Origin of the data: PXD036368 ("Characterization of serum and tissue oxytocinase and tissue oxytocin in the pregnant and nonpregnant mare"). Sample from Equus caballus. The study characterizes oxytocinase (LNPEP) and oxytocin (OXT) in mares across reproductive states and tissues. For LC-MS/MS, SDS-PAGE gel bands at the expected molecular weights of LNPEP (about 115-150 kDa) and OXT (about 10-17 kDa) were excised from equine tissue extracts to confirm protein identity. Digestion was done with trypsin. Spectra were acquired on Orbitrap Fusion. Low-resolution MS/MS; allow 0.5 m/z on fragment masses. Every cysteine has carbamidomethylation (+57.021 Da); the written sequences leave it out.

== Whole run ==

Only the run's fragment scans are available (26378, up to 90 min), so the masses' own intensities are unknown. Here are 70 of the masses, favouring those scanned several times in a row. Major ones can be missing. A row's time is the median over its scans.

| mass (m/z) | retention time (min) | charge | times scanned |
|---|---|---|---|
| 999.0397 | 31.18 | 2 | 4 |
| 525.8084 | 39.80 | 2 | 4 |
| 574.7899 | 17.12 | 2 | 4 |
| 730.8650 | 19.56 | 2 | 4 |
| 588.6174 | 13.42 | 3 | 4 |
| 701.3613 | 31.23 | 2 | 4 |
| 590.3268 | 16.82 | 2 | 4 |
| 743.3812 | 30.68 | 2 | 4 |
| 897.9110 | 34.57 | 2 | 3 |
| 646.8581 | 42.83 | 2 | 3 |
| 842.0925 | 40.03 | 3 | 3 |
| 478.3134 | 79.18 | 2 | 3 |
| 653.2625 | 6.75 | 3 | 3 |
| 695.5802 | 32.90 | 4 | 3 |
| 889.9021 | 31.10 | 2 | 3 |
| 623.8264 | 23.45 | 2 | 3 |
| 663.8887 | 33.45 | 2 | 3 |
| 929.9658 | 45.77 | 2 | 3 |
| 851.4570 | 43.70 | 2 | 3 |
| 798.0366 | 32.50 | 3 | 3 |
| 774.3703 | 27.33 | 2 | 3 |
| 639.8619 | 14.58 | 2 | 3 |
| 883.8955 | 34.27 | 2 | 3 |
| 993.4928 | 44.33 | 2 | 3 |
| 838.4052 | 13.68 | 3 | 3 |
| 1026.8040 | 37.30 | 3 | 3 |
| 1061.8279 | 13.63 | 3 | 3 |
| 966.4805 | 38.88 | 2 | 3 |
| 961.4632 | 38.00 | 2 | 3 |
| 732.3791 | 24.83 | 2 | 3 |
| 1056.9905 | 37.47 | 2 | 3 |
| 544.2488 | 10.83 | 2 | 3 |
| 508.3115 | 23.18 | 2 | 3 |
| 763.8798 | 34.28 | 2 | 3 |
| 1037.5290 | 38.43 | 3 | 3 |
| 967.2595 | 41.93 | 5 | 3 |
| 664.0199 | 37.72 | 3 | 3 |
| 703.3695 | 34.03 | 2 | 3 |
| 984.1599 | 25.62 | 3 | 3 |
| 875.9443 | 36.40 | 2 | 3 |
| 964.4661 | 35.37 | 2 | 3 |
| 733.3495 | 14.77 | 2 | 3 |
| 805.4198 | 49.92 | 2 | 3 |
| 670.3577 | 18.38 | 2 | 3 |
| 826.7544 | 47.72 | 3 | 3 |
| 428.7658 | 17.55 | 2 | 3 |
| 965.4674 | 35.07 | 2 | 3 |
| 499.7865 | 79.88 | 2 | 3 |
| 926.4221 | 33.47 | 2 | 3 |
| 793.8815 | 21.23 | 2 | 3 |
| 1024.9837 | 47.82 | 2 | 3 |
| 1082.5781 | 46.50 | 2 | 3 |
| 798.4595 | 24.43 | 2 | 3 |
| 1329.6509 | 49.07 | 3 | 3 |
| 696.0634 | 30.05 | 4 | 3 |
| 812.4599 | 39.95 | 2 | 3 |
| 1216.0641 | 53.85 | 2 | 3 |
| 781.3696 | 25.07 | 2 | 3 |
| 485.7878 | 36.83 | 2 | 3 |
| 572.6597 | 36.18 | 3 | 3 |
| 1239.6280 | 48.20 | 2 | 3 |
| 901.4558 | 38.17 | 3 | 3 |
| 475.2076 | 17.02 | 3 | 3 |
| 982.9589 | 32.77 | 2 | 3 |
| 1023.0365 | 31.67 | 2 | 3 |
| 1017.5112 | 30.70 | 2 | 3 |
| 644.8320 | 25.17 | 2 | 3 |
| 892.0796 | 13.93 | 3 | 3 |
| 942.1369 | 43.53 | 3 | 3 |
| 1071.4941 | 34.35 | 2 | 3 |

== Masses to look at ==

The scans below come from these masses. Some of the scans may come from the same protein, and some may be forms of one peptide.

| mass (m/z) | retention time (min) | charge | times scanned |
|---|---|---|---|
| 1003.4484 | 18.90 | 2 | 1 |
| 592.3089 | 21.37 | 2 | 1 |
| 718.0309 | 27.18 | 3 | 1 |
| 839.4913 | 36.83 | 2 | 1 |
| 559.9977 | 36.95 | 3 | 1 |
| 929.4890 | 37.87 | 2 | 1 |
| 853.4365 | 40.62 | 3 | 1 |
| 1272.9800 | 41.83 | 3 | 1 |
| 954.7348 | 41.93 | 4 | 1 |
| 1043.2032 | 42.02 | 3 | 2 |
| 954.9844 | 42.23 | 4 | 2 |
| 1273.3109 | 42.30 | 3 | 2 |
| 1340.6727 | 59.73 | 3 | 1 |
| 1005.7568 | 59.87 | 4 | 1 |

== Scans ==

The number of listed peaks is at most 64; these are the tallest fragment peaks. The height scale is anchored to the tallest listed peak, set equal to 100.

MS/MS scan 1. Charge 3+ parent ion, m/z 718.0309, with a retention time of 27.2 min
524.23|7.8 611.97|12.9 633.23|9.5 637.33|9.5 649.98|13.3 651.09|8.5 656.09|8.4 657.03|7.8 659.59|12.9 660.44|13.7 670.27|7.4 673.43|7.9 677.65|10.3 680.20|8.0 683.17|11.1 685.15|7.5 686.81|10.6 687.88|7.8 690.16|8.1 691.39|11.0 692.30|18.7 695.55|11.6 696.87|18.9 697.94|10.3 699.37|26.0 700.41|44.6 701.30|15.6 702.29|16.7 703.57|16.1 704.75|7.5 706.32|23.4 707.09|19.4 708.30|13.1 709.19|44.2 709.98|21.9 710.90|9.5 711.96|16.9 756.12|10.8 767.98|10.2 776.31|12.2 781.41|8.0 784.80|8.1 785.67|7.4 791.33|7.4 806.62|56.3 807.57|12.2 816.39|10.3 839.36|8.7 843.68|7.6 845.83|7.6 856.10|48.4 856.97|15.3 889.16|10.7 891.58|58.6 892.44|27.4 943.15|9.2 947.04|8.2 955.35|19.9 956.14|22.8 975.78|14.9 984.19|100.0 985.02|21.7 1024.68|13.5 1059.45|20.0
Call: NAGQAVTIVAQYRPEEYSR, confident, 99%
From: Disks large homolog 1 (DLG1, A0A3Q2I4R1)
Peak labels:
524.23|7.8 [b6-NH3] 611.97|12.9 [?] 633.23|9.5 [?] 637.33|9.5 [?] 649.98|13.3 [y10++] 651.09|8.5 [?] 656.09|8.4 [?] 657.03|7.8 [?] 659.59|12.9 [?] 660.44|13.7 [?] 670.27|7.4 [?] 673.43|7.9 [?] 677.65|10.3 [?] 680.20|8.0 [y18+++] 683.17|11.1 [y5] 685.15|7.5 [?] 686.81|10.6 [b13++] 687.88|7.8 [?] 690.16|8.1 [?] 691.39|11.0 [?] 692.30|18.7 [?] 695.55|11.6 [?] 696.87|18.9 [?] 697.94|10.3 [?] 699.37|26.0 [y11++] 700.41|44.6 [?] 701.30|15.6 [?] 702.29|16.7 [?] 703.57|16.1 [?] 704.75|7.5 [?] 706.32|23.4 [?] 707.09|19.4 [?] 708.30|13.1 [?] 709.19|44.2 [?] 709.98|21.9 [?] 710.90|9.5 [?] 711.96|16.9 [?] 756.12|10.8 [y12++] 767.98|10.2 [?] 776.31|12.2 [?] 781.41|8.0 [?] 784.80|8.1 [?] 785.67|7.4 [?] 791.33|7.4 [?] 806.62|56.3 [y13++] 807.57|12.2 [?] 816.39|10.3 [?] 839.36|8.7 [?] 843.68|7.6 [?] 845.83|7.6 [?] 856.10|48.4 [y14++] 856.97|15.3 [?] 889.16|10.7 [?] 891.58|58.6 [y15++] 892.44|27.4 [?] 943.15|9.2 [?] 947.04|8.2 [?] 955.35|19.9 [?] 956.14|22.8 [?] 975.78|14.9 [?] 984.19|100.0 [y17++] 985.02|21.7 [?] 1024.68|13.5 [?] 1059.45|20.0 [?]

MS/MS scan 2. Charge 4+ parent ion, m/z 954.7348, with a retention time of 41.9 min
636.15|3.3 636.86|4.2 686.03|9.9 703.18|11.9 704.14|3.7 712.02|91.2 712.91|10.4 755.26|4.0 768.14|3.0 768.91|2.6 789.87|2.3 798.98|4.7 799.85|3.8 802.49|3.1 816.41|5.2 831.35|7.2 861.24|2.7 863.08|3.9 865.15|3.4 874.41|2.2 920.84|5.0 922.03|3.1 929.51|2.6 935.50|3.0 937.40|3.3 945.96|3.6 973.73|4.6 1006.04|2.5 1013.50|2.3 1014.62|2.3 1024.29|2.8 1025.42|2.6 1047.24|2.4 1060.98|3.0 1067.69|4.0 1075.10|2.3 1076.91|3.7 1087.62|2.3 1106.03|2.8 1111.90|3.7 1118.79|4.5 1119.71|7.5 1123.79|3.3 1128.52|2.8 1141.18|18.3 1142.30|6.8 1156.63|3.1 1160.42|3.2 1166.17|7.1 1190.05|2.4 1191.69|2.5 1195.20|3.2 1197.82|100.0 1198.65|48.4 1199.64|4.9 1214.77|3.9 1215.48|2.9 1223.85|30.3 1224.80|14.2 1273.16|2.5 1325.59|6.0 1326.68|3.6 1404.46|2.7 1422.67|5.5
Call: GPDQYKIPAVSDVPTELHVSFLPPSQNSNTLYSSK, fairly confident, 90%
From: aldehyde oxidase (M1ZMP4)
Peak labels:
636.15|3.3 [?] 636.86|4.2 [?] 686.03|9.9 [b13++] 703.18|11.9 [?] 704.14|3.7 [?] 712.02|91.2 [y13++ or b20+++] 712.91|10.4 [?] 755.26|4.0 [?] 768.14|3.0 [?] 768.91|2.6 [?] 789.87|2.3 [?] 798.98|4.7 [?] 799.85|3.8 [?] 802.49|3.1 [b7] 816.41|5.2 [?] 831.35|7.2 [?] 861.24|2.7 [?] 863.08|3.9 [?] 865.15|3.4 [?] 874.41|2.2 [?] 920.84|5.0 [?] 922.03|3.1 [?] 929.51|2.6 [?] 935.50|3.0 [?] 937.40|3.3 [?] 945.96|3.6 [?] 973.73|4.6 [?] 1006.04|2.5 [?] 1013.50|2.3 [y9] 1014.62|2.3 [?] 1024.29|2.8 [?] 1025.42|2.6 [?] 1047.24|2.4 [?] 1060.98|3.0 [?] 1067.69|4.0 [?] 1075.10|2.3 [?] 1076.91|3.7 [?] 1087.62|2.3 [?] 1106.03|2.8 [?] 1111.90|3.7 [?] 1118.79|4.5 [?] 1119.71|7.5 [?] 1123.79|3.3 [?] 1128.52|2.8 [?] 1141.18|18.3 [b21++] 1142.30|6.8 [?] 1156.63|3.1 [b11] 1160.42|3.2 [?] 1166.17|7.1 [?] 1190.05|2.4 [?] 1191.69|2.5 [?] 1195.20|3.2 [?] 1197.82|100.0 [b22++] 1198.65|48.4 [?] 1199.64|4.9 [?] 1214.77|3.9 [?] 1215.48|2.9 [?] 1223.85|30.3 [y22++] 1224.80|14.2 [?] 1273.16|2.5 [y23++] 1325.59|6.0 [y12] 1326.68|3.6 [y12 13C] 1404.46|2.7 [?] 1422.67|5.5 [y13]

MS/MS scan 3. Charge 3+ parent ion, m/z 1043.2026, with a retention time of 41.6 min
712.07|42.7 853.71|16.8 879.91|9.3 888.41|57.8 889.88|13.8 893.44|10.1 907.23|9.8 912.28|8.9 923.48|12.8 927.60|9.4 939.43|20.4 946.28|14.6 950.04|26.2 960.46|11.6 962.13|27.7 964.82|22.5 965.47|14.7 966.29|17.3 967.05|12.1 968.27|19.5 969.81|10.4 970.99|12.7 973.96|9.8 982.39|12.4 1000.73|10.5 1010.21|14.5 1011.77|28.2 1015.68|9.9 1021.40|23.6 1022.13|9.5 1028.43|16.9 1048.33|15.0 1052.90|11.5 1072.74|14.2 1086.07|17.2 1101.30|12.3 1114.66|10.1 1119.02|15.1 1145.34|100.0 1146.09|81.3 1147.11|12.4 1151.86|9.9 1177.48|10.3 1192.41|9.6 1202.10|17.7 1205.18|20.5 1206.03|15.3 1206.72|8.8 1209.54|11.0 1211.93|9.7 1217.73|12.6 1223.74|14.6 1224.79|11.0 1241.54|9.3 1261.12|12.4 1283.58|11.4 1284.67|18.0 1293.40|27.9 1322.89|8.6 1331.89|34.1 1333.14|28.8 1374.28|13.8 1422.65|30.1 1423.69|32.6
Against scan 2, this peptide measures about 688.32 Da lighter. The peaks in common include that scan's y13 and y22++. Shifted by that mass, divided by the ion's charge: that scan's b22++ to 853.71 (b16++ here).
Call: IPAVSDVPTELHVSFLPPSQNSNTLYSSK, fairly confident, 90%
From: aldehyde oxidase (M1ZMP4)
Peak labels:
712.07|42.7 [y13++] 853.71|16.8 [b16++] 879.91|9.3 [?] 888.41|57.8 [?] 889.88|13.8 [?] 893.44|10.1 [?] 907.23|9.8 [?] 912.28|8.9 [?] 923.48|12.8 [?] 927.60|9.4 [?] 939.43|20.4 [?] 946.28|14.6 [?] 950.04|26.2 [?] 960.46|11.6 [?] 962.13|27.7 [?] 964.82|22.5 [?] 965.47|14.7 [?] 966.29|17.3 [?] 967.05|12.1 [?] 968.27|19.5 [?] 969.81|10.4 [?] 970.99|12.7 [?] 973.96|9.8 [?] 982.39|12.4 [?] 1000.73|10.5 [?] 1010.21|14.5 [?] 1011.77|28.2 [?] 1015.68|9.9 [?] 1021.40|23.6 [?] 1022.13|9.5 [?] 1028.43|16.9 [?] 1048.33|15.0 [?] 1052.90|11.5 [?] 1072.74|14.2 [?] 1086.07|17.2 [?] 1101.30|12.3 [?] 1114.66|10.1 [?] 1119.02|15.1 [?] 1145.34|100.0 [?] 1146.09|81.3 [?] 1147.11|12.4 [?] 1151.86|9.9 [?] 1177.48|10.3 [?] 1192.41|9.6 [?] 1202.10|17.7 [?] 1205.18|20.5 [?] 1206.03|15.3 [?] 1206.72|8.8 [?] 1209.54|11.0 [?] 1211.93|9.7 [?] 1217.73|12.6 [?] 1223.74|14.6 [y22++] 1224.79|11.0 [?] 1241.54|9.3 [?] 1261.12|12.4 [?] 1283.58|11.4 [?] 1284.67|18.0 [?] 1293.40|27.9 [?] 1322.89|8.6 [b25++] 1331.89|34.1 [?] 1333.14|28.8 [?] 1374.28|13.8 [y25++] 1422.65|30.1 [y13] 1423.69|32.6 [y26++]

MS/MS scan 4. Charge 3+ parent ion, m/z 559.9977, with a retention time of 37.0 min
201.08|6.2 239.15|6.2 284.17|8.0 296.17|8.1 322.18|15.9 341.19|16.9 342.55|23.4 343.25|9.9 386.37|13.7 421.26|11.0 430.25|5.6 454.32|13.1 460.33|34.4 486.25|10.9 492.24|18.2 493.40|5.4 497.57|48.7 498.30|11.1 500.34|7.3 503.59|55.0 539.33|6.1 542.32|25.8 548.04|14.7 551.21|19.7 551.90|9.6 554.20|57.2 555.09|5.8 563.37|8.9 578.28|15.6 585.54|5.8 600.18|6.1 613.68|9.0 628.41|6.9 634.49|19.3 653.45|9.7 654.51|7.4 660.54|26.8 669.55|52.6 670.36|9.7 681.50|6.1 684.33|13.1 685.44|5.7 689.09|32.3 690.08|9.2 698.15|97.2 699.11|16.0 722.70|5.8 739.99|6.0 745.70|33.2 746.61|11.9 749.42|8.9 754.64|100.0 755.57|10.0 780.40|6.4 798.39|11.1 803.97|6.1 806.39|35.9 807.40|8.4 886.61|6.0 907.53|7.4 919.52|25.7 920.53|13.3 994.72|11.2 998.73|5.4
Call: GLLGPLKLDSPLTPEK, confident, 99%
From: aldehyde oxidase (M1ZMP4)
Peak labels:
201.08|6.2 [?] 239.15|6.2 [?] 284.17|8.0 [b3] 296.17|8.1 [?] 322.18|15.9 [?] 341.19|16.9 [b4] 342.55|23.4 [?] 343.25|9.9 [?] 386.37|13.7 [y7++] 421.26|11.0 [?] 430.25|5.6 [?] 454.32|13.1 [b9++] 460.33|34.4 [?] 486.25|10.9 [?] 492.24|18.2 [?] 493.40|5.4 [?] 497.57|48.7 [?] 498.30|11.1 [b10++] 500.34|7.3 [y9++] 503.59|55.0 [y14+++] 539.33|6.1 [?] 542.32|25.8 [?] 548.04|14.7 [?] 551.21|19.7 [b6] 551.90|9.6 [?] 554.20|57.2 [p-H2O+++] 555.09|5.8 [?] 563.37|8.9 [?] 578.28|15.6 [?] 585.54|5.8 [?] 600.18|6.1 [?] 613.68|9.0 [?] 628.41|6.9 [?] 634.49|19.3 [?] 653.45|9.7 [b13++] 654.51|7.4 [?] 660.54|26.8 [?] 669.55|52.6 [y12++] 670.36|9.7 [?] 681.50|6.1 [?] 684.33|13.1 [y6] 685.44|5.7 [y6 13C] 689.09|32.3 [?] 690.08|9.2 [?] 698.15|97.2 [y13++] 699.11|16.0 [?] 722.70|5.8 [?] 739.99|6.0 [?] 745.70|33.2 [?] 746.61|11.9 [?] 749.42|8.9 [?] 754.64|100.0 [y14++] 755.57|10.0 [?] 780.40|6.4 [?] 798.39|11.1 [?] 803.97|6.1 [?] 806.39|35.9 [?] 807.40|8.4 [?] 886.61|6.0 [?] 907.53|7.4 [b9] 919.52|25.7 [?] 920.53|13.3 [?] 994.72|11.2 [b10] 998.73|5.4 [?]

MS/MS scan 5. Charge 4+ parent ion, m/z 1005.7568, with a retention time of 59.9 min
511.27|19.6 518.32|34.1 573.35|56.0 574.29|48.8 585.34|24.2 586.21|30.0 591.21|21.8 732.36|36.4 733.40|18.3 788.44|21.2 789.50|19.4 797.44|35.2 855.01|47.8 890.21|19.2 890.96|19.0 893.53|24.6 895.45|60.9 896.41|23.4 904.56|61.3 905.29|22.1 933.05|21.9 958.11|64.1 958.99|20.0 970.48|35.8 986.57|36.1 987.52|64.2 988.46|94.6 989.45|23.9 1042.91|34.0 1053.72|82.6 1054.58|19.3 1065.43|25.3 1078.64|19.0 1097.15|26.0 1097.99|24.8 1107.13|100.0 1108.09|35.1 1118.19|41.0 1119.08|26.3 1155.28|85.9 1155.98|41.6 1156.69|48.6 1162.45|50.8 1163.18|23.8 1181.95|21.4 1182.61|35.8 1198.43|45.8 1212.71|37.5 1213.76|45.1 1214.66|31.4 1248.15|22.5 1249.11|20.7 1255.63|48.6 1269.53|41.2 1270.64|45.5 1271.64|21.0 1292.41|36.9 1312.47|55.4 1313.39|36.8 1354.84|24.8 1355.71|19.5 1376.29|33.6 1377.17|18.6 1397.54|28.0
Call: TDIVM[Oxidation]DIGHSINPALDVGQIEGAFIQGM[Oxidation]GLYTIEELK, confident, 99%
From: aldehyde oxidase (M1ZMP4)
Peak labels:
511.27|19.6 [?] 518.32|34.1 [y4] 573.35|56.0 [?] 574.29|48.8 [?] 585.34|24.2 [?] 586.21|30.0 [?] 591.21|21.8 [?] 732.36|36.4 [y6] 733.40|18.3 [y6 13C] 788.44|21.2 [?] 789.50|19.4 [?] 797.44|35.2 [b15++] 855.01|47.8 [b16++] 890.21|19.2 [?] 890.96|19.0 [?] 893.53|24.6 [y16++] 895.45|60.9 [y7] 896.41|23.4 [y7 13C] 904.56|61.3 [b17++] 905.29|22.1 [?] 933.05|21.9 [b18++] 958.11|64.1 [y17++] 958.99|20.0 [?] 970.48|35.8 [?] 986.57|36.1 [?] 987.52|64.2 [?] 988.46|94.6 [?] 989.45|23.9 [?] 1042.91|34.0 [?] 1053.72|82.6 [b20++] 1054.58|19.3 [?] 1065.43|25.3 [y9] 1078.64|19.0 [y19++] 1097.15|26.0 [?] 1097.99|24.8 [?] 1107.13|100.0 [y20++] 1108.09|35.1 [?] 1118.19|41.0 [b21++] 1119.08|26.3 [?] 1155.28|85.9 [?] 1155.98|41.6 [?] 1156.69|48.6 [y21++] 1162.45|50.8 [?] 1163.18|23.8 [?] 1181.95|21.4 [b23++] 1182.61|35.8 [?] 1198.43|45.8 [b11] 1212.71|37.5 [y10] 1213.76|45.1 [?] 1214.66|31.4 [?] 1248.15|22.5 [?] 1249.11|20.7 [?] 1255.63|48.6 [b24++] 1269.53|41.2 [y11] 1270.64|45.5 [y23++] 1271.64|21.0 [?] 1292.41|36.9 [?] 1312.47|55.4 [b12 or b25++] 1313.39|36.8 [?] 1354.84|24.8 [y25++] 1355.71|19.5 [?] 1376.29|33.6 [b26++] 1377.17|18.6 [?] 1397.54|28.0 [y12]

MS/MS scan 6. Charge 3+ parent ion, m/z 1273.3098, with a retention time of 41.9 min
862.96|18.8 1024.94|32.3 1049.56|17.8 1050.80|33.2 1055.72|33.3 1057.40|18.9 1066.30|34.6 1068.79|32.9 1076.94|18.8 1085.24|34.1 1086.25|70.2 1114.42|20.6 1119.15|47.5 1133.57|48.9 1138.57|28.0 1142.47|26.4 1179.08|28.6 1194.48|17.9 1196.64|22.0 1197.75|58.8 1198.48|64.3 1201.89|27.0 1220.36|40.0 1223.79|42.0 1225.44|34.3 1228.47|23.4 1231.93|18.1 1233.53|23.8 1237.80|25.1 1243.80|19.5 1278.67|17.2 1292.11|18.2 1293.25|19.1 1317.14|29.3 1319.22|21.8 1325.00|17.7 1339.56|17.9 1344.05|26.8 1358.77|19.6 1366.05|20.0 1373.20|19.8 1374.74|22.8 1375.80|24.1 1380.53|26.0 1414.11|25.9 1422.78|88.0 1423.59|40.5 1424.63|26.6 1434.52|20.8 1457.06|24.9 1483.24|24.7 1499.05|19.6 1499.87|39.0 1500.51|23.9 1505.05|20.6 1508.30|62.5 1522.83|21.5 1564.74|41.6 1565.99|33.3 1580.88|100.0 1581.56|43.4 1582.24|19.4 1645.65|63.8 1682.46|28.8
Call: GPDQYKIPAVSDVPTELHVSFLPPSQNSN[Deamidated]TLYSSK as its M+1 isotope, doubtful, 20% / GPDQYKIPAVSDVPTELHVSFLPPSQNSNTLYSSK as its M+2 isotope, doubtful, 15% / GPDQYKIPAVSDVPTELHVSFLPPSQN[Deamidated]SNTLYSSK as its M+1 isotope, doubtful, 15% / GPDQYKIPAVSDVPTELHVSFLPPSQ[Deamidated]NSNTLYSSK as its M+1 isotope, doubtful, 5%
Either deamidation, or the instrument picked a heavier isotope.
From: aldehyde oxidase (M1ZMP4), if the peptide is right
Peak labels, assuming the first:
862.96|18.8 [?] 1024.94|32.3 [?] 1049.56|17.8 [?] 1050.80|33.2 [?] 1055.72|33.3 [?] 1057.40|18.9 [?] 1066.30|34.6 [?] 1068.79|32.9 [?] 1076.94|18.8 [?] 1085.24|34.1 [?] 1086.25|70.2 [y30+++] 1114.42|20.6 [?] 1119.15|47.5 [?] 1133.57|48.9 [?] 1138.57|28.0 [b11-H2O] 1142.47|26.4 [y10] 1179.08|28.6 [?] 1194.48|17.9 [?] 1196.64|22.0 [?] 1197.75|58.8 [b22++] 1198.48|64.3 [?] 1201.89|27.0 [?] 1220.36|40.0 [?] 1223.79|42.0 [?] 1225.44|34.3 [?] 1228.47|23.4 [?] 1231.93|18.1 [?] 1233.53|23.8 [?] 1237.80|25.1 [?] 1243.80|19.5 [?] 1278.67|17.2 [?] 1292.11|18.2 [?] 1293.25|19.1 [?] 1317.14|29.3 [?] 1319.22|21.8 [?] 1325.00|17.7 [?] 1339.56|17.9 [?] 1344.05|26.8 [?] 1358.77|19.6 [?] 1366.05|20.0 [?] 1373.20|19.8 [?] 1374.74|22.8 [y25++] 1375.80|24.1 [?] 1380.53|26.0 [?] 1414.11|25.9 [?] 1422.78|88.0 [?] 1423.59|40.5 [?] 1424.63|26.6 [?] 1434.52|20.8 [?] 1457.06|24.9 [?] 1483.24|24.7 [?] 1499.05|19.6 [?] 1499.87|39.0 [?] 1500.51|23.9 [?] 1505.05|20.6 [?] 1508.30|62.5 [y28++] 1522.83|21.5 [?] 1564.74|41.6 [y29++] 1565.99|33.3 [?] 1580.88|100.0 [?] 1581.56|43.4 [?] 1582.24|19.4 [?] 1645.65|63.8 [?] 1682.46|28.8 [?]

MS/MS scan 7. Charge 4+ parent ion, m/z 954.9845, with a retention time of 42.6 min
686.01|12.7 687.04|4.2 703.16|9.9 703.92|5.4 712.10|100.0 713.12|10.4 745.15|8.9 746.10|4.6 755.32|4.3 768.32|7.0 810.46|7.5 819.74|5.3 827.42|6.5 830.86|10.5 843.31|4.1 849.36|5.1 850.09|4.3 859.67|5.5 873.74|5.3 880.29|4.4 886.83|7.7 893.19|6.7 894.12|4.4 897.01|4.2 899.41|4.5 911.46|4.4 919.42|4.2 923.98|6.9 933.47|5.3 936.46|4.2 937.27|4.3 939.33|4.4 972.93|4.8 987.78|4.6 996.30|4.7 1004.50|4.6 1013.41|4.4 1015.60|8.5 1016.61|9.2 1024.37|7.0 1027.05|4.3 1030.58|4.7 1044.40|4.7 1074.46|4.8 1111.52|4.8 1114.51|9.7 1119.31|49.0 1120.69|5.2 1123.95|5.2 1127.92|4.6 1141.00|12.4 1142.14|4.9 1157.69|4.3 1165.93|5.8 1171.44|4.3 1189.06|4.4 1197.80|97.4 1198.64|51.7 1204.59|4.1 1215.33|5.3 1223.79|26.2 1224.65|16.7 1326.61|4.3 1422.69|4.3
Call: GPDQYKIPAVSDVPTELHVSFLPPSQNSNTLYSSK as its M+1 isotope, fairly confident, 90%
From: aldehyde oxidase (M1ZMP4)
Peak labels:
686.01|12.7 [b13++] 687.04|4.2 [?] 703.16|9.9 [?] 703.92|5.4 [?] 712.10|100.0 [b20+++ or y13++] 713.12|10.4 [?] 745.15|8.9 [?] 746.10|4.6 [?] 755.32|4.3 [?] 768.32|7.0 [?] 810.46|7.5 [?] 819.74|5.3 [?] 827.42|6.5 [?] 830.86|10.5 [?] 843.31|4.1 [?] 849.36|5.1 [?] 850.09|4.3 [?] 859.67|5.5 [?] 873.74|5.3 [?] 880.29|4.4 [?] 886.83|7.7 [?] 893.19|6.7 [?] 894.12|4.4 [?] 897.01|4.2 [?] 899.41|4.5 [?] 911.46|4.4 [?] 919.42|4.2 [?] 923.98|6.9 [?] 933.47|5.3 [?] 936.46|4.2 [?] 937.27|4.3 [?] 939.33|4.4 [?] 972.93|4.8 [?] 987.78|4.6 [?] 996.30|4.7 [?] 1004.50|4.6 [?] 1013.41|4.4 [y9] 1015.60|8.5 [?] 1016.61|9.2 [?] 1024.37|7.0 [?] 1027.05|4.3 [?] 1030.58|4.7 [?] 1044.40|4.7 [?] 1074.46|4.8 [?] 1111.52|4.8 [?] 1114.51|9.7 [?] 1119.31|49.0 [?] 1120.69|5.2 [?] 1123.95|5.2 [?] 1127.92|4.6 [?] 1141.00|12.4 [b21++] 1142.14|4.9 [?] 1157.69|4.3 [?] 1165.93|5.8 [?] 1171.44|4.3 [?] 1189.06|4.4 [?] 1197.80|97.4 [b22++] 1198.64|51.7 [?] 1204.59|4.1 [?] 1215.33|5.3 [?] 1223.79|26.2 [y22++] 1224.65|16.7 [?] 1326.61|4.3 [?] 1422.69|4.3 [y13]

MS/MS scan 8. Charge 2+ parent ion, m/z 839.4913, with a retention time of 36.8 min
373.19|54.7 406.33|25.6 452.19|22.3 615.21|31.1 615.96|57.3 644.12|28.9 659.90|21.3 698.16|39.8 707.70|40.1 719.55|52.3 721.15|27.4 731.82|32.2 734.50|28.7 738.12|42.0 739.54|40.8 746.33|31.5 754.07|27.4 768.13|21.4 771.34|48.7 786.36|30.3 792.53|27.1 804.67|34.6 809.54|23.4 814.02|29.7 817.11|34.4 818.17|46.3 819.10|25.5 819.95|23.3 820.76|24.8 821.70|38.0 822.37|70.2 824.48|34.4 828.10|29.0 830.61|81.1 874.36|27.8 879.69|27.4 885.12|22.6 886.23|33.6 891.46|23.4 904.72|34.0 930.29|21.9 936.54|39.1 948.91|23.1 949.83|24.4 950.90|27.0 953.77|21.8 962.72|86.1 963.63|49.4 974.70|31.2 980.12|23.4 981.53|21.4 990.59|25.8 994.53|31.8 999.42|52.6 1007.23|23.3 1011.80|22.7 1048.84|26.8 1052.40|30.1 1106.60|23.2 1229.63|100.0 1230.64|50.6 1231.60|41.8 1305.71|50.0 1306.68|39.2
Call: GLLGPLKLDSPLTPEK, fairly confident, 90%
From: aldehyde oxidase (M1ZMP4)
Peak labels:
373.19|54.7 [y3] 406.33|25.6 [?] 452.19|22.3 [?] 615.21|31.1 [?] 615.96|57.3 [?] 644.12|28.9 [?] 659.90|21.3 [?] 698.16|39.8 [y13++] 707.70|40.1 [?] 719.55|52.3 [?] 721.15|27.4 [?] 731.82|32.2 [?] 734.50|28.7 [?] 738.12|42.0 [?] 739.54|40.8 [?] 746.33|31.5 [?] 754.07|27.4 [?] 768.13|21.4 [?] 771.34|48.7 [y7] 786.36|30.3 [?] 792.53|27.1 [b8] 804.67|34.6 [?] 809.54|23.4 [?] 814.02|29.7 [?] 817.11|34.4 [?] 818.17|46.3 [?] 819.10|25.5 [?] 819.95|23.3 [?] 820.76|24.8 [?] 821.70|38.0 [?] 822.37|70.2 [?] 824.48|34.4 [?] 828.10|29.0 [?] 830.61|81.1 [p-H2O++] 874.36|27.8 [?] 879.69|27.4 [?] 885.12|22.6 [?] 886.23|33.6 [y8] 891.46|23.4 [?] 904.72|34.0 [?] 930.29|21.9 [?] 936.54|39.1 [?] 948.91|23.1 [?] 949.83|24.4 [?] 950.90|27.0 [?] 953.77|21.8 [?] 962.72|86.1 [?] 963.63|49.4 [?] 974.70|31.2 [?] 980.12|23.4 [?] 981.53|21.4 [y9-H2O] 990.59|25.8 [?] 994.53|31.8 [b10] 999.42|52.6 [y9] 1007.23|23.3 [?] 1011.80|22.7 [?] 1048.84|26.8 [?] 1052.40|30.1 [?] 1106.60|23.2 [?] 1229.63|100.0 [?] 1230.64|50.6 [?] 1231.60|41.8 [?] 1305.71|50.0 [b13] 1306.68|39.2 [b13 13C]

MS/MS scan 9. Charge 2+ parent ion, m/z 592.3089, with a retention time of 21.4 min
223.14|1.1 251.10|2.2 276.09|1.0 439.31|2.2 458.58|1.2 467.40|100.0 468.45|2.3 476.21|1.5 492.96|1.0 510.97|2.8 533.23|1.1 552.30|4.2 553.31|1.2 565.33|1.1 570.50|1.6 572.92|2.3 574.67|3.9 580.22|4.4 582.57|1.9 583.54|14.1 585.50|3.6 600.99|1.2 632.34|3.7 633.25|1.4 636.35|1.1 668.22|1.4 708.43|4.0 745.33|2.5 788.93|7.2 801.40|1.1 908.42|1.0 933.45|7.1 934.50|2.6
Call: YSPQGVLYTR, confident, 99%
From: aldehyde oxidase (M1ZMP4)
Peak labels:
223.14|1.1 [?] 251.10|2.2 [b2] 276.09|1.0 [?] 439.31|2.2 [y3] 458.58|1.2 [?] 467.40|100.0 [y8++] 468.45|2.3 [?] 476.21|1.5 [?] 492.96|1.0 [?] 510.97|2.8 [y9++] 533.23|1.1 [b5] 552.30|4.2 [y4] 553.31|1.2 [y4 13C] 565.33|1.1 [?] 570.50|1.6 [?] 572.92|2.3 [?] 574.67|3.9 [?] 580.22|4.4 [?] 582.57|1.9 [?] 583.54|14.1 [p-H2O++] 585.50|3.6 [?] 600.99|1.2 [?] 632.34|3.7 [b6] 633.25|1.4 [b6 13C] 636.35|1.1 [?] 668.22|1.4 [?] 708.43|4.0 [y6] 745.33|2.5 [b7] 788.93|7.2 [?] 801.40|1.1 [?] 908.42|1.0 [b8] 933.45|7.1 [y8] 934.50|2.6 [y8 13C]

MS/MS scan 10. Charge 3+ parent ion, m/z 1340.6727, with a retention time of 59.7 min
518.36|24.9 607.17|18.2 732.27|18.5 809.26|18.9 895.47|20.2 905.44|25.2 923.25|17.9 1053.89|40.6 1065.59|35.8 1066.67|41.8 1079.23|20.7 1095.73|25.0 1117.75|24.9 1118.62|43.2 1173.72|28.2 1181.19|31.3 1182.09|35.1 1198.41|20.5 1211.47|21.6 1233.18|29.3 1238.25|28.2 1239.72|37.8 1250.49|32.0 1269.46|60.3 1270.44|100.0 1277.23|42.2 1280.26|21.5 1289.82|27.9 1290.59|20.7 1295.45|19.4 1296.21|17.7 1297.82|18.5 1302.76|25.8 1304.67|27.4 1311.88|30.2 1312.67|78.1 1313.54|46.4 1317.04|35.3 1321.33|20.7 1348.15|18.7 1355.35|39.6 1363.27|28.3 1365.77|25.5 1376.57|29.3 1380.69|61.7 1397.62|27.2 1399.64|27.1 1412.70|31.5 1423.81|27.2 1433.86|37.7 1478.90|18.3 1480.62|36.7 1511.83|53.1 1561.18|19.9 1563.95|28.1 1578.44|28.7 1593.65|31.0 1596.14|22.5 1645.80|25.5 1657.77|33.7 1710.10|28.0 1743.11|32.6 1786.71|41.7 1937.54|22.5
Same neutral mass as scan 5, at another charge and at about the same time. The peaks in common include scan 5's b26++, y4, y6, y7, y9, y11, y12 and y23++.
Call: TDIVM[Oxidation]DIGHSINPALDVGQIEGAFIQGM[Oxidation]GLYTIEELK, fairly confident, 90%
From: aldehyde oxidase (M1ZMP4)
Peak labels:
518.36|24.9 [y4] 607.17|18.2 [?] 732.27|18.5 [y6] 809.26|18.9 [?] 895.47|20.2 [y7] 905.44|25.2 [?] 923.25|17.9 [?] 1053.89|40.6 [b20++ or y29+++] 1065.59|35.8 [y9] 1066.67|41.8 [?] 1079.23|20.7 [?] 1095.73|25.0 [?] 1117.75|24.9 [?] 1118.62|43.2 [?] 1173.72|28.2 [?] 1181.19|31.3 [?] 1182.09|35.1 [b23++] 1198.41|20.5 [b11] 1211.47|21.6 [?] 1233.18|29.3 [?] 1238.25|28.2 [?] 1239.72|37.8 [?] 1250.49|32.0 [?] 1269.46|60.3 [y11] 1270.44|100.0 [y23++] 1277.23|42.2 [?] 1280.26|21.5 [?] 1289.82|27.9 [?] 1290.59|20.7 [?] 1295.45|19.4 [b12-NH3] 1296.21|17.7 [?] 1297.82|18.5 [?] 1302.76|25.8 [?] 1304.67|27.4 [?] 1311.88|30.2 [b25++] 1312.67|78.1 [?] 1313.54|46.4 [?] 1317.04|35.3 [?] 1321.33|20.7 [?] 1348.15|18.7 [?] 1355.35|39.6 [?] 1363.27|28.3 [?] 1365.77|25.5 [?] 1376.57|29.3 [b26++] 1380.69|61.7 [?] 1397.62|27.2 [y12] 1399.64|27.1 [?] 1412.70|31.5 [?] 1423.81|27.2 [?] 1433.86|37.7 [?] 1478.90|18.3 [?] 1480.62|36.7 [b14] 1511.83|53.1 [y28++] 1561.18|19.9 [?] 1563.95|28.1 [?] 1578.44|28.7 [?] 1593.65|31.0 [b15] 1596.14|22.5 [?] 1645.80|25.5 [?] 1657.77|33.7 [y14] 1710.10|28.0 [?] 1743.11|32.6 [?] 1786.71|41.7 [?] 1937.54|22.5 [b36++]

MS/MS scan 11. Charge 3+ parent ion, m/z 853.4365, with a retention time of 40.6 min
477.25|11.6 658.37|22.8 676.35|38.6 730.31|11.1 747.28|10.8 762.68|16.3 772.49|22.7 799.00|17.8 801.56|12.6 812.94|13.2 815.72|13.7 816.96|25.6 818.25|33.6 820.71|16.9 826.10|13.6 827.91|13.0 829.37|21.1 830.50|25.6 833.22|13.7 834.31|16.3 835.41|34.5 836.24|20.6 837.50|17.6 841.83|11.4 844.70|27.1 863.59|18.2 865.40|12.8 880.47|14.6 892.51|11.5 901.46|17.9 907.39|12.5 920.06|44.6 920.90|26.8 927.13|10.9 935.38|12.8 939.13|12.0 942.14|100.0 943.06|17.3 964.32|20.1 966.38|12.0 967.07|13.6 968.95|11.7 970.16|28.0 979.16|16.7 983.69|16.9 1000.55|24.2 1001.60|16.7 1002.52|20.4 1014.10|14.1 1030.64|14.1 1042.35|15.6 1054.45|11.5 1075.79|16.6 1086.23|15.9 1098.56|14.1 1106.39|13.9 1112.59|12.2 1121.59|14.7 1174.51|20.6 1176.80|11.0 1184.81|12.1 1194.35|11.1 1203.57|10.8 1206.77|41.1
Call: GTSTETVPNANVSGGSVVADLN[Deamidated]GLAVK, fairly confident, 85%
From: aldehyde oxidase (M1ZMP4)
Peak labels:
477.25|11.6 [?] 658.37|22.8 [b14++ or b7-H2O] 676.35|38.6 [b7] 730.31|11.1 [b16++] 747.28|10.8 [?] 762.68|16.3 [?] 772.49|22.7 [?] 799.00|17.8 [?] 801.56|12.6 [?] 812.94|13.2 [?] 815.72|13.7 [?] 816.96|25.6 [?] 818.25|33.6 [?] 820.71|16.9 [?] 826.10|13.6 [?] 827.91|13.0 [?] 829.37|21.1 [b18++] 830.50|25.6 [y8] 833.22|13.7 [?] 834.31|16.3 [?] 835.41|34.5 [?] 836.24|20.6 [?] 837.50|17.6 [?] 841.83|11.4 [?] 844.70|27.1 [?] 863.59|18.2 [?] 865.40|12.8 [?] 880.47|14.6 [?] 892.51|11.5 [?] 901.46|17.9 [y9] 907.39|12.5 [?] 920.06|44.6 [?] 920.90|26.8 [?] 927.13|10.9 [?] 935.38|12.8 [?] 939.13|12.0 [?] 942.14|100.0 [y20++] 943.06|17.3 [?] 964.32|20.1 [?] 966.38|12.0 [?] 967.07|13.6 [?] 968.95|11.7 [?] 970.16|28.0 [?] 979.16|16.7 [b21++] 983.69|16.9 [?] 1000.55|24.2 [y10] 1001.60|16.7 [y10 13C] 1002.52|20.4 [?] 1014.10|14.1 [?] 1030.64|14.1 [?] 1042.35|15.6 [y22++] 1054.45|11.5 [b11-H2O] 1075.79|16.6 [?] 1086.23|15.9 [?] 1098.56|14.1 [?] 1106.39|13.9 [?] 1112.59|12.2 [?] 1121.59|14.7 [b24++] 1174.51|20.6 [?] 1176.80|11.0 [?] 1184.81|12.1 [?] 1194.35|11.1 [?] 1203.57|10.8 [?] 1206.77|41.1 [b26++]

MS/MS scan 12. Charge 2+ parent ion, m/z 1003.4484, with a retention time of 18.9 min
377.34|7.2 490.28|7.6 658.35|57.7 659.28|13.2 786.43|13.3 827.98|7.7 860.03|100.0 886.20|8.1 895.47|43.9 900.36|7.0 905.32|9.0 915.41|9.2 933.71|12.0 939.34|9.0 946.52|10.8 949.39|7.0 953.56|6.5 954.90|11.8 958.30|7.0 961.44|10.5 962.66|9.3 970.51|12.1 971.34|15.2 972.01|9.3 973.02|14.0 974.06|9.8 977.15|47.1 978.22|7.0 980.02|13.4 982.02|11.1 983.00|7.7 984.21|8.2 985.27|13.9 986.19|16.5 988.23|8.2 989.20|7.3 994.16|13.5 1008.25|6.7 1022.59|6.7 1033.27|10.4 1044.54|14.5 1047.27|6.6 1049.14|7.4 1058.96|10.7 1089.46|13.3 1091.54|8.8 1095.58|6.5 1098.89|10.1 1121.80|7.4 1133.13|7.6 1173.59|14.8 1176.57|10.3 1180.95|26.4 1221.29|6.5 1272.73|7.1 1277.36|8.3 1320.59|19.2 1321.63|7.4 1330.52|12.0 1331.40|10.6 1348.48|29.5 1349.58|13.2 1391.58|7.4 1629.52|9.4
Call: SEAPETAM[Oxidation]EEEGAPALTEK, confident, 99%
From: Ribosomal RNA processing 12 homolog (RRP12, F7ANS3)
Peak labels:
377.34|7.2 [y3] 490.28|7.6 [y4] 658.35|57.7 [y6] 659.28|13.2 [y6 13C] 786.43|13.3 [y8] 827.98|7.7 [?] 860.03|100.0 [y16++] 886.20|8.1 [?] 895.47|43.9 [y17++] 900.36|7.0 [?] 905.32|9.0 [?] 915.41|9.2 [y9] 933.71|12.0 [?] 939.34|9.0 [?] 946.52|10.8 [?] 949.39|7.0 [?] 953.56|6.5 [?] 954.90|11.8 [?] 958.30|7.0 [?] 961.44|10.5 [?] 962.66|9.3 [?] 970.51|12.1 [?] 971.34|15.2 [?] 972.01|9.3 [?] 973.02|14.0 [?] 974.06|9.8 [?] 977.15|47.1 [?] 978.22|7.0 [?] 980.02|13.4 [?] 982.02|11.1 [?] 983.00|7.7 [?] 984.21|8.2 [?] 985.27|13.9 [?] 986.19|16.5 [?] 988.23|8.2 [?] 989.20|7.3 [?] 994.16|13.5 [?] 1008.25|6.7 [?] 1022.59|6.7 [?] 1033.27|10.4 [?] 1044.54|14.5 [y10] 1047.27|6.6 [?] 1049.14|7.4 [?] 1058.96|10.7 [?] 1089.46|13.3 [?] 1091.54|8.8 [b10] 1095.58|6.5 [?] 1098.89|10.1 [?] 1121.80|7.4 [?] 1133.13|7.6 [?] 1173.59|14.8 [y11] 1176.57|10.3 [?] 1180.95|26.4 [?] 1221.29|6.5 [?] 1272.73|7.1 [?] 1277.36|8.3 [b12] 1320.59|19.2 [y12] 1321.63|7.4 [y12 13C] 1330.52|12.0 [b13-H2O] 1331.40|10.6 [b13-H2O 13C] 1348.48|29.5 [b13] 1349.58|13.2 [b13 13C] 1391.58|7.4 [y13] 1629.52|9.4 [?]

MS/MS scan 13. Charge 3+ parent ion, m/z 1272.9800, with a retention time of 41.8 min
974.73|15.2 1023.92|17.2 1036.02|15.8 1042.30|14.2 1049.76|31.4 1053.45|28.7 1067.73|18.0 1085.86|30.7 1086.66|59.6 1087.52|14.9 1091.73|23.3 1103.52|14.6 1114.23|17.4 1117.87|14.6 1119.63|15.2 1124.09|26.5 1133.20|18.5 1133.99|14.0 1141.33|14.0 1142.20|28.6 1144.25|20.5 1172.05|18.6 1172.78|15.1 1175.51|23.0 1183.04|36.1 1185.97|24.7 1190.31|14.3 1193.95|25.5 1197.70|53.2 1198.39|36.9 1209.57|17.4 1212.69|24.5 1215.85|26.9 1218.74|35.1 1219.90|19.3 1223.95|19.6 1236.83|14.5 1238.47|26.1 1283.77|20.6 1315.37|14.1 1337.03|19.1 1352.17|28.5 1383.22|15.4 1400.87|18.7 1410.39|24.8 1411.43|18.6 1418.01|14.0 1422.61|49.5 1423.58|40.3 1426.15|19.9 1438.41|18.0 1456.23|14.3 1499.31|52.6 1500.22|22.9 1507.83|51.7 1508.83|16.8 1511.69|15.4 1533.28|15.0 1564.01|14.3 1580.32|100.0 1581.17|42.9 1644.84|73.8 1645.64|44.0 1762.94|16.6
Call: GPDQYKIPAVSDVPTELHVSFLPPSQNSNTLYSSK as its M+1 isotope, fairly confident, 90%
From: aldehyde oxidase (M1ZMP4)
Peak labels:
974.73|15.2 [b18++] 1023.92|17.2 [?] 1036.02|15.8 [?] 1042.30|14.2 [?] 1049.76|31.4 [?] 1053.45|28.7 [?] 1067.73|18.0 [b20++] 1085.86|30.7 [y30+++] 1086.66|59.6 [?] 1087.52|14.9 [?] 1091.73|23.3 [?] 1103.52|14.6 [?] 1114.23|17.4 [?] 1117.87|14.6 [?] 1119.63|15.2 [?] 1124.09|26.5 [?] 1133.20|18.5 [?] 1133.99|14.0 [?] 1141.33|14.0 [b21++ or y10] 1142.20|28.6 [?] 1144.25|20.5 [?] 1172.05|18.6 [?] 1172.78|15.1 [?] 1175.51|23.0 [?] 1183.04|36.1 [y32+++] 1185.97|24.7 [?] 1190.31|14.3 [?] 1193.95|25.5 [?] 1197.70|53.2 [b22++] 1198.39|36.9 [?] 1209.57|17.4 [?] 1212.69|24.5 [?] 1215.85|26.9 [?] 1218.74|35.1 [?] 1219.90|19.3 [?] 1223.95|19.6 [y22++ or b34+++] 1236.83|14.5 [?] 1238.47|26.1 [?] 1283.77|20.6 [?] 1315.37|14.1 [?] 1337.03|19.1 [?] 1352.17|28.5 [?] 1383.22|15.4 [?] 1400.87|18.7 [?] 1410.39|24.8 [?] 1411.43|18.6 [?] 1418.01|14.0 [?] 1422.61|49.5 [y13] 1423.58|40.3 [y13 13C] 1426.15|19.9 [?] 1438.41|18.0 [?] 1456.23|14.3 [?] 1499.31|52.6 [?] 1500.22|22.9 [?] 1507.83|51.7 [y28++] 1508.83|16.8 [?] 1511.69|15.4 [?] 1533.28|15.0 [?] 1564.01|14.3 [?] 1580.32|100.0 [?] 1581.17|42.9 [?] 1644.84|73.8 [?] 1645.64|44.0 [?] 1762.94|16.6 [?]

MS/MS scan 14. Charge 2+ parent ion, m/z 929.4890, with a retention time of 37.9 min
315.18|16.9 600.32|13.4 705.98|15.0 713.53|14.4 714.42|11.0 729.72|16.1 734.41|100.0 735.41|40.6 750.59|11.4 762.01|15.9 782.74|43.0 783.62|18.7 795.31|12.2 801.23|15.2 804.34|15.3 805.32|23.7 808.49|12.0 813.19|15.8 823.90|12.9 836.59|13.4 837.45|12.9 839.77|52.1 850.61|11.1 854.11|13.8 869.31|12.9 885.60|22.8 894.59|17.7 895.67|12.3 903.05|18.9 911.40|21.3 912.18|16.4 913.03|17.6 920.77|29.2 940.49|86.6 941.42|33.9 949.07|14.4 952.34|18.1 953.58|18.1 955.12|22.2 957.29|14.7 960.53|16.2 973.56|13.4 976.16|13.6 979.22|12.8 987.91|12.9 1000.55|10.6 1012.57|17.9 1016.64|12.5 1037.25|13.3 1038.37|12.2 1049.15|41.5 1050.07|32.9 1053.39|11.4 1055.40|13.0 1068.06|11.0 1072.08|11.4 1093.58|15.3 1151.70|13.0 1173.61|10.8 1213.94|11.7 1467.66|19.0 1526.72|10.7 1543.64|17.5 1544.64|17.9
Call: unknown

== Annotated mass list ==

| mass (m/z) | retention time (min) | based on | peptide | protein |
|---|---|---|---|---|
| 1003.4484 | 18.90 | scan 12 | SEAPETAM[Oxidation]EEEGAPALTEK | RRP12 |
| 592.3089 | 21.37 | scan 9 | YSPQGVLYTR | aldehyde oxidase (M1ZMP4) |
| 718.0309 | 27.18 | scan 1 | NAGQAVTIVAQYRPEEYSR | DLG1 |
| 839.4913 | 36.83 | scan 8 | GLLGPLKLDSPLTPEK | aldehyde oxidase (M1ZMP4) |
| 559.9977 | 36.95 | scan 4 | GLLGPLKLDSPLTPEK | aldehyde oxidase (M1ZMP4) |
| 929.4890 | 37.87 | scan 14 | unknown | - |
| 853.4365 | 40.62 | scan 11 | GTSTETVPNANVSGGSVVADLN[Deamidated]GLAVK | aldehyde oxidase (M1ZMP4) |
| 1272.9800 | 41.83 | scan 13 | GPDQYKIPAVSDVPTELHVSFLPPSQNSNTLYSSK as its M+1 isotope | aldehyde oxidase (M1ZMP4) |
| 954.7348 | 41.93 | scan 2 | GPDQYKIPAVSDVPTELHVSFLPPSQNSNTLYSSK | aldehyde oxidase (M1ZMP4) |
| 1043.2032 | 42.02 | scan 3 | IPAVSDVPTELHVSFLPPSQNSNTLYSSK | aldehyde oxidase (M1ZMP4) |
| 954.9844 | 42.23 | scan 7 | GPDQYKIPAVSDVPTELHVSFLPPSQNSNTLYSSK as its M+1 isotope | aldehyde oxidase (M1ZMP4) |
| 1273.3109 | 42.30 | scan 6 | GPDQYKIPAVSDVPTELHVSFLPPSQNSN[Deamidated]TLYSSK as its M+1 isotope (only a guess) | aldehyde oxidase (M1ZMP4), if the peptide is right |
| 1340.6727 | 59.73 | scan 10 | TDIVM[Oxidation]DIGHSINPALDVGQIEGAFIQGM[Oxidation]GLYTIEELK | aldehyde oxidase (M1ZMP4) |
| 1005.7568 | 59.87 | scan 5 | TDIVM[Oxidation]DIGHSINPALDVGQIEGAFIQGM[Oxidation]GLYTIEELK | aldehyde oxidase (M1ZMP4) |

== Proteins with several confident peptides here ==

- Scans 2, 3, 4, 5, 7, 8, 9, 10, 11 and 13: 6 peptides of aldehyde oxidase (M1ZMP4). These scans cover residues 1074-1100, 1185-1266 and 1295-1310 of its 1338 residues. Scan 6 may belong here too.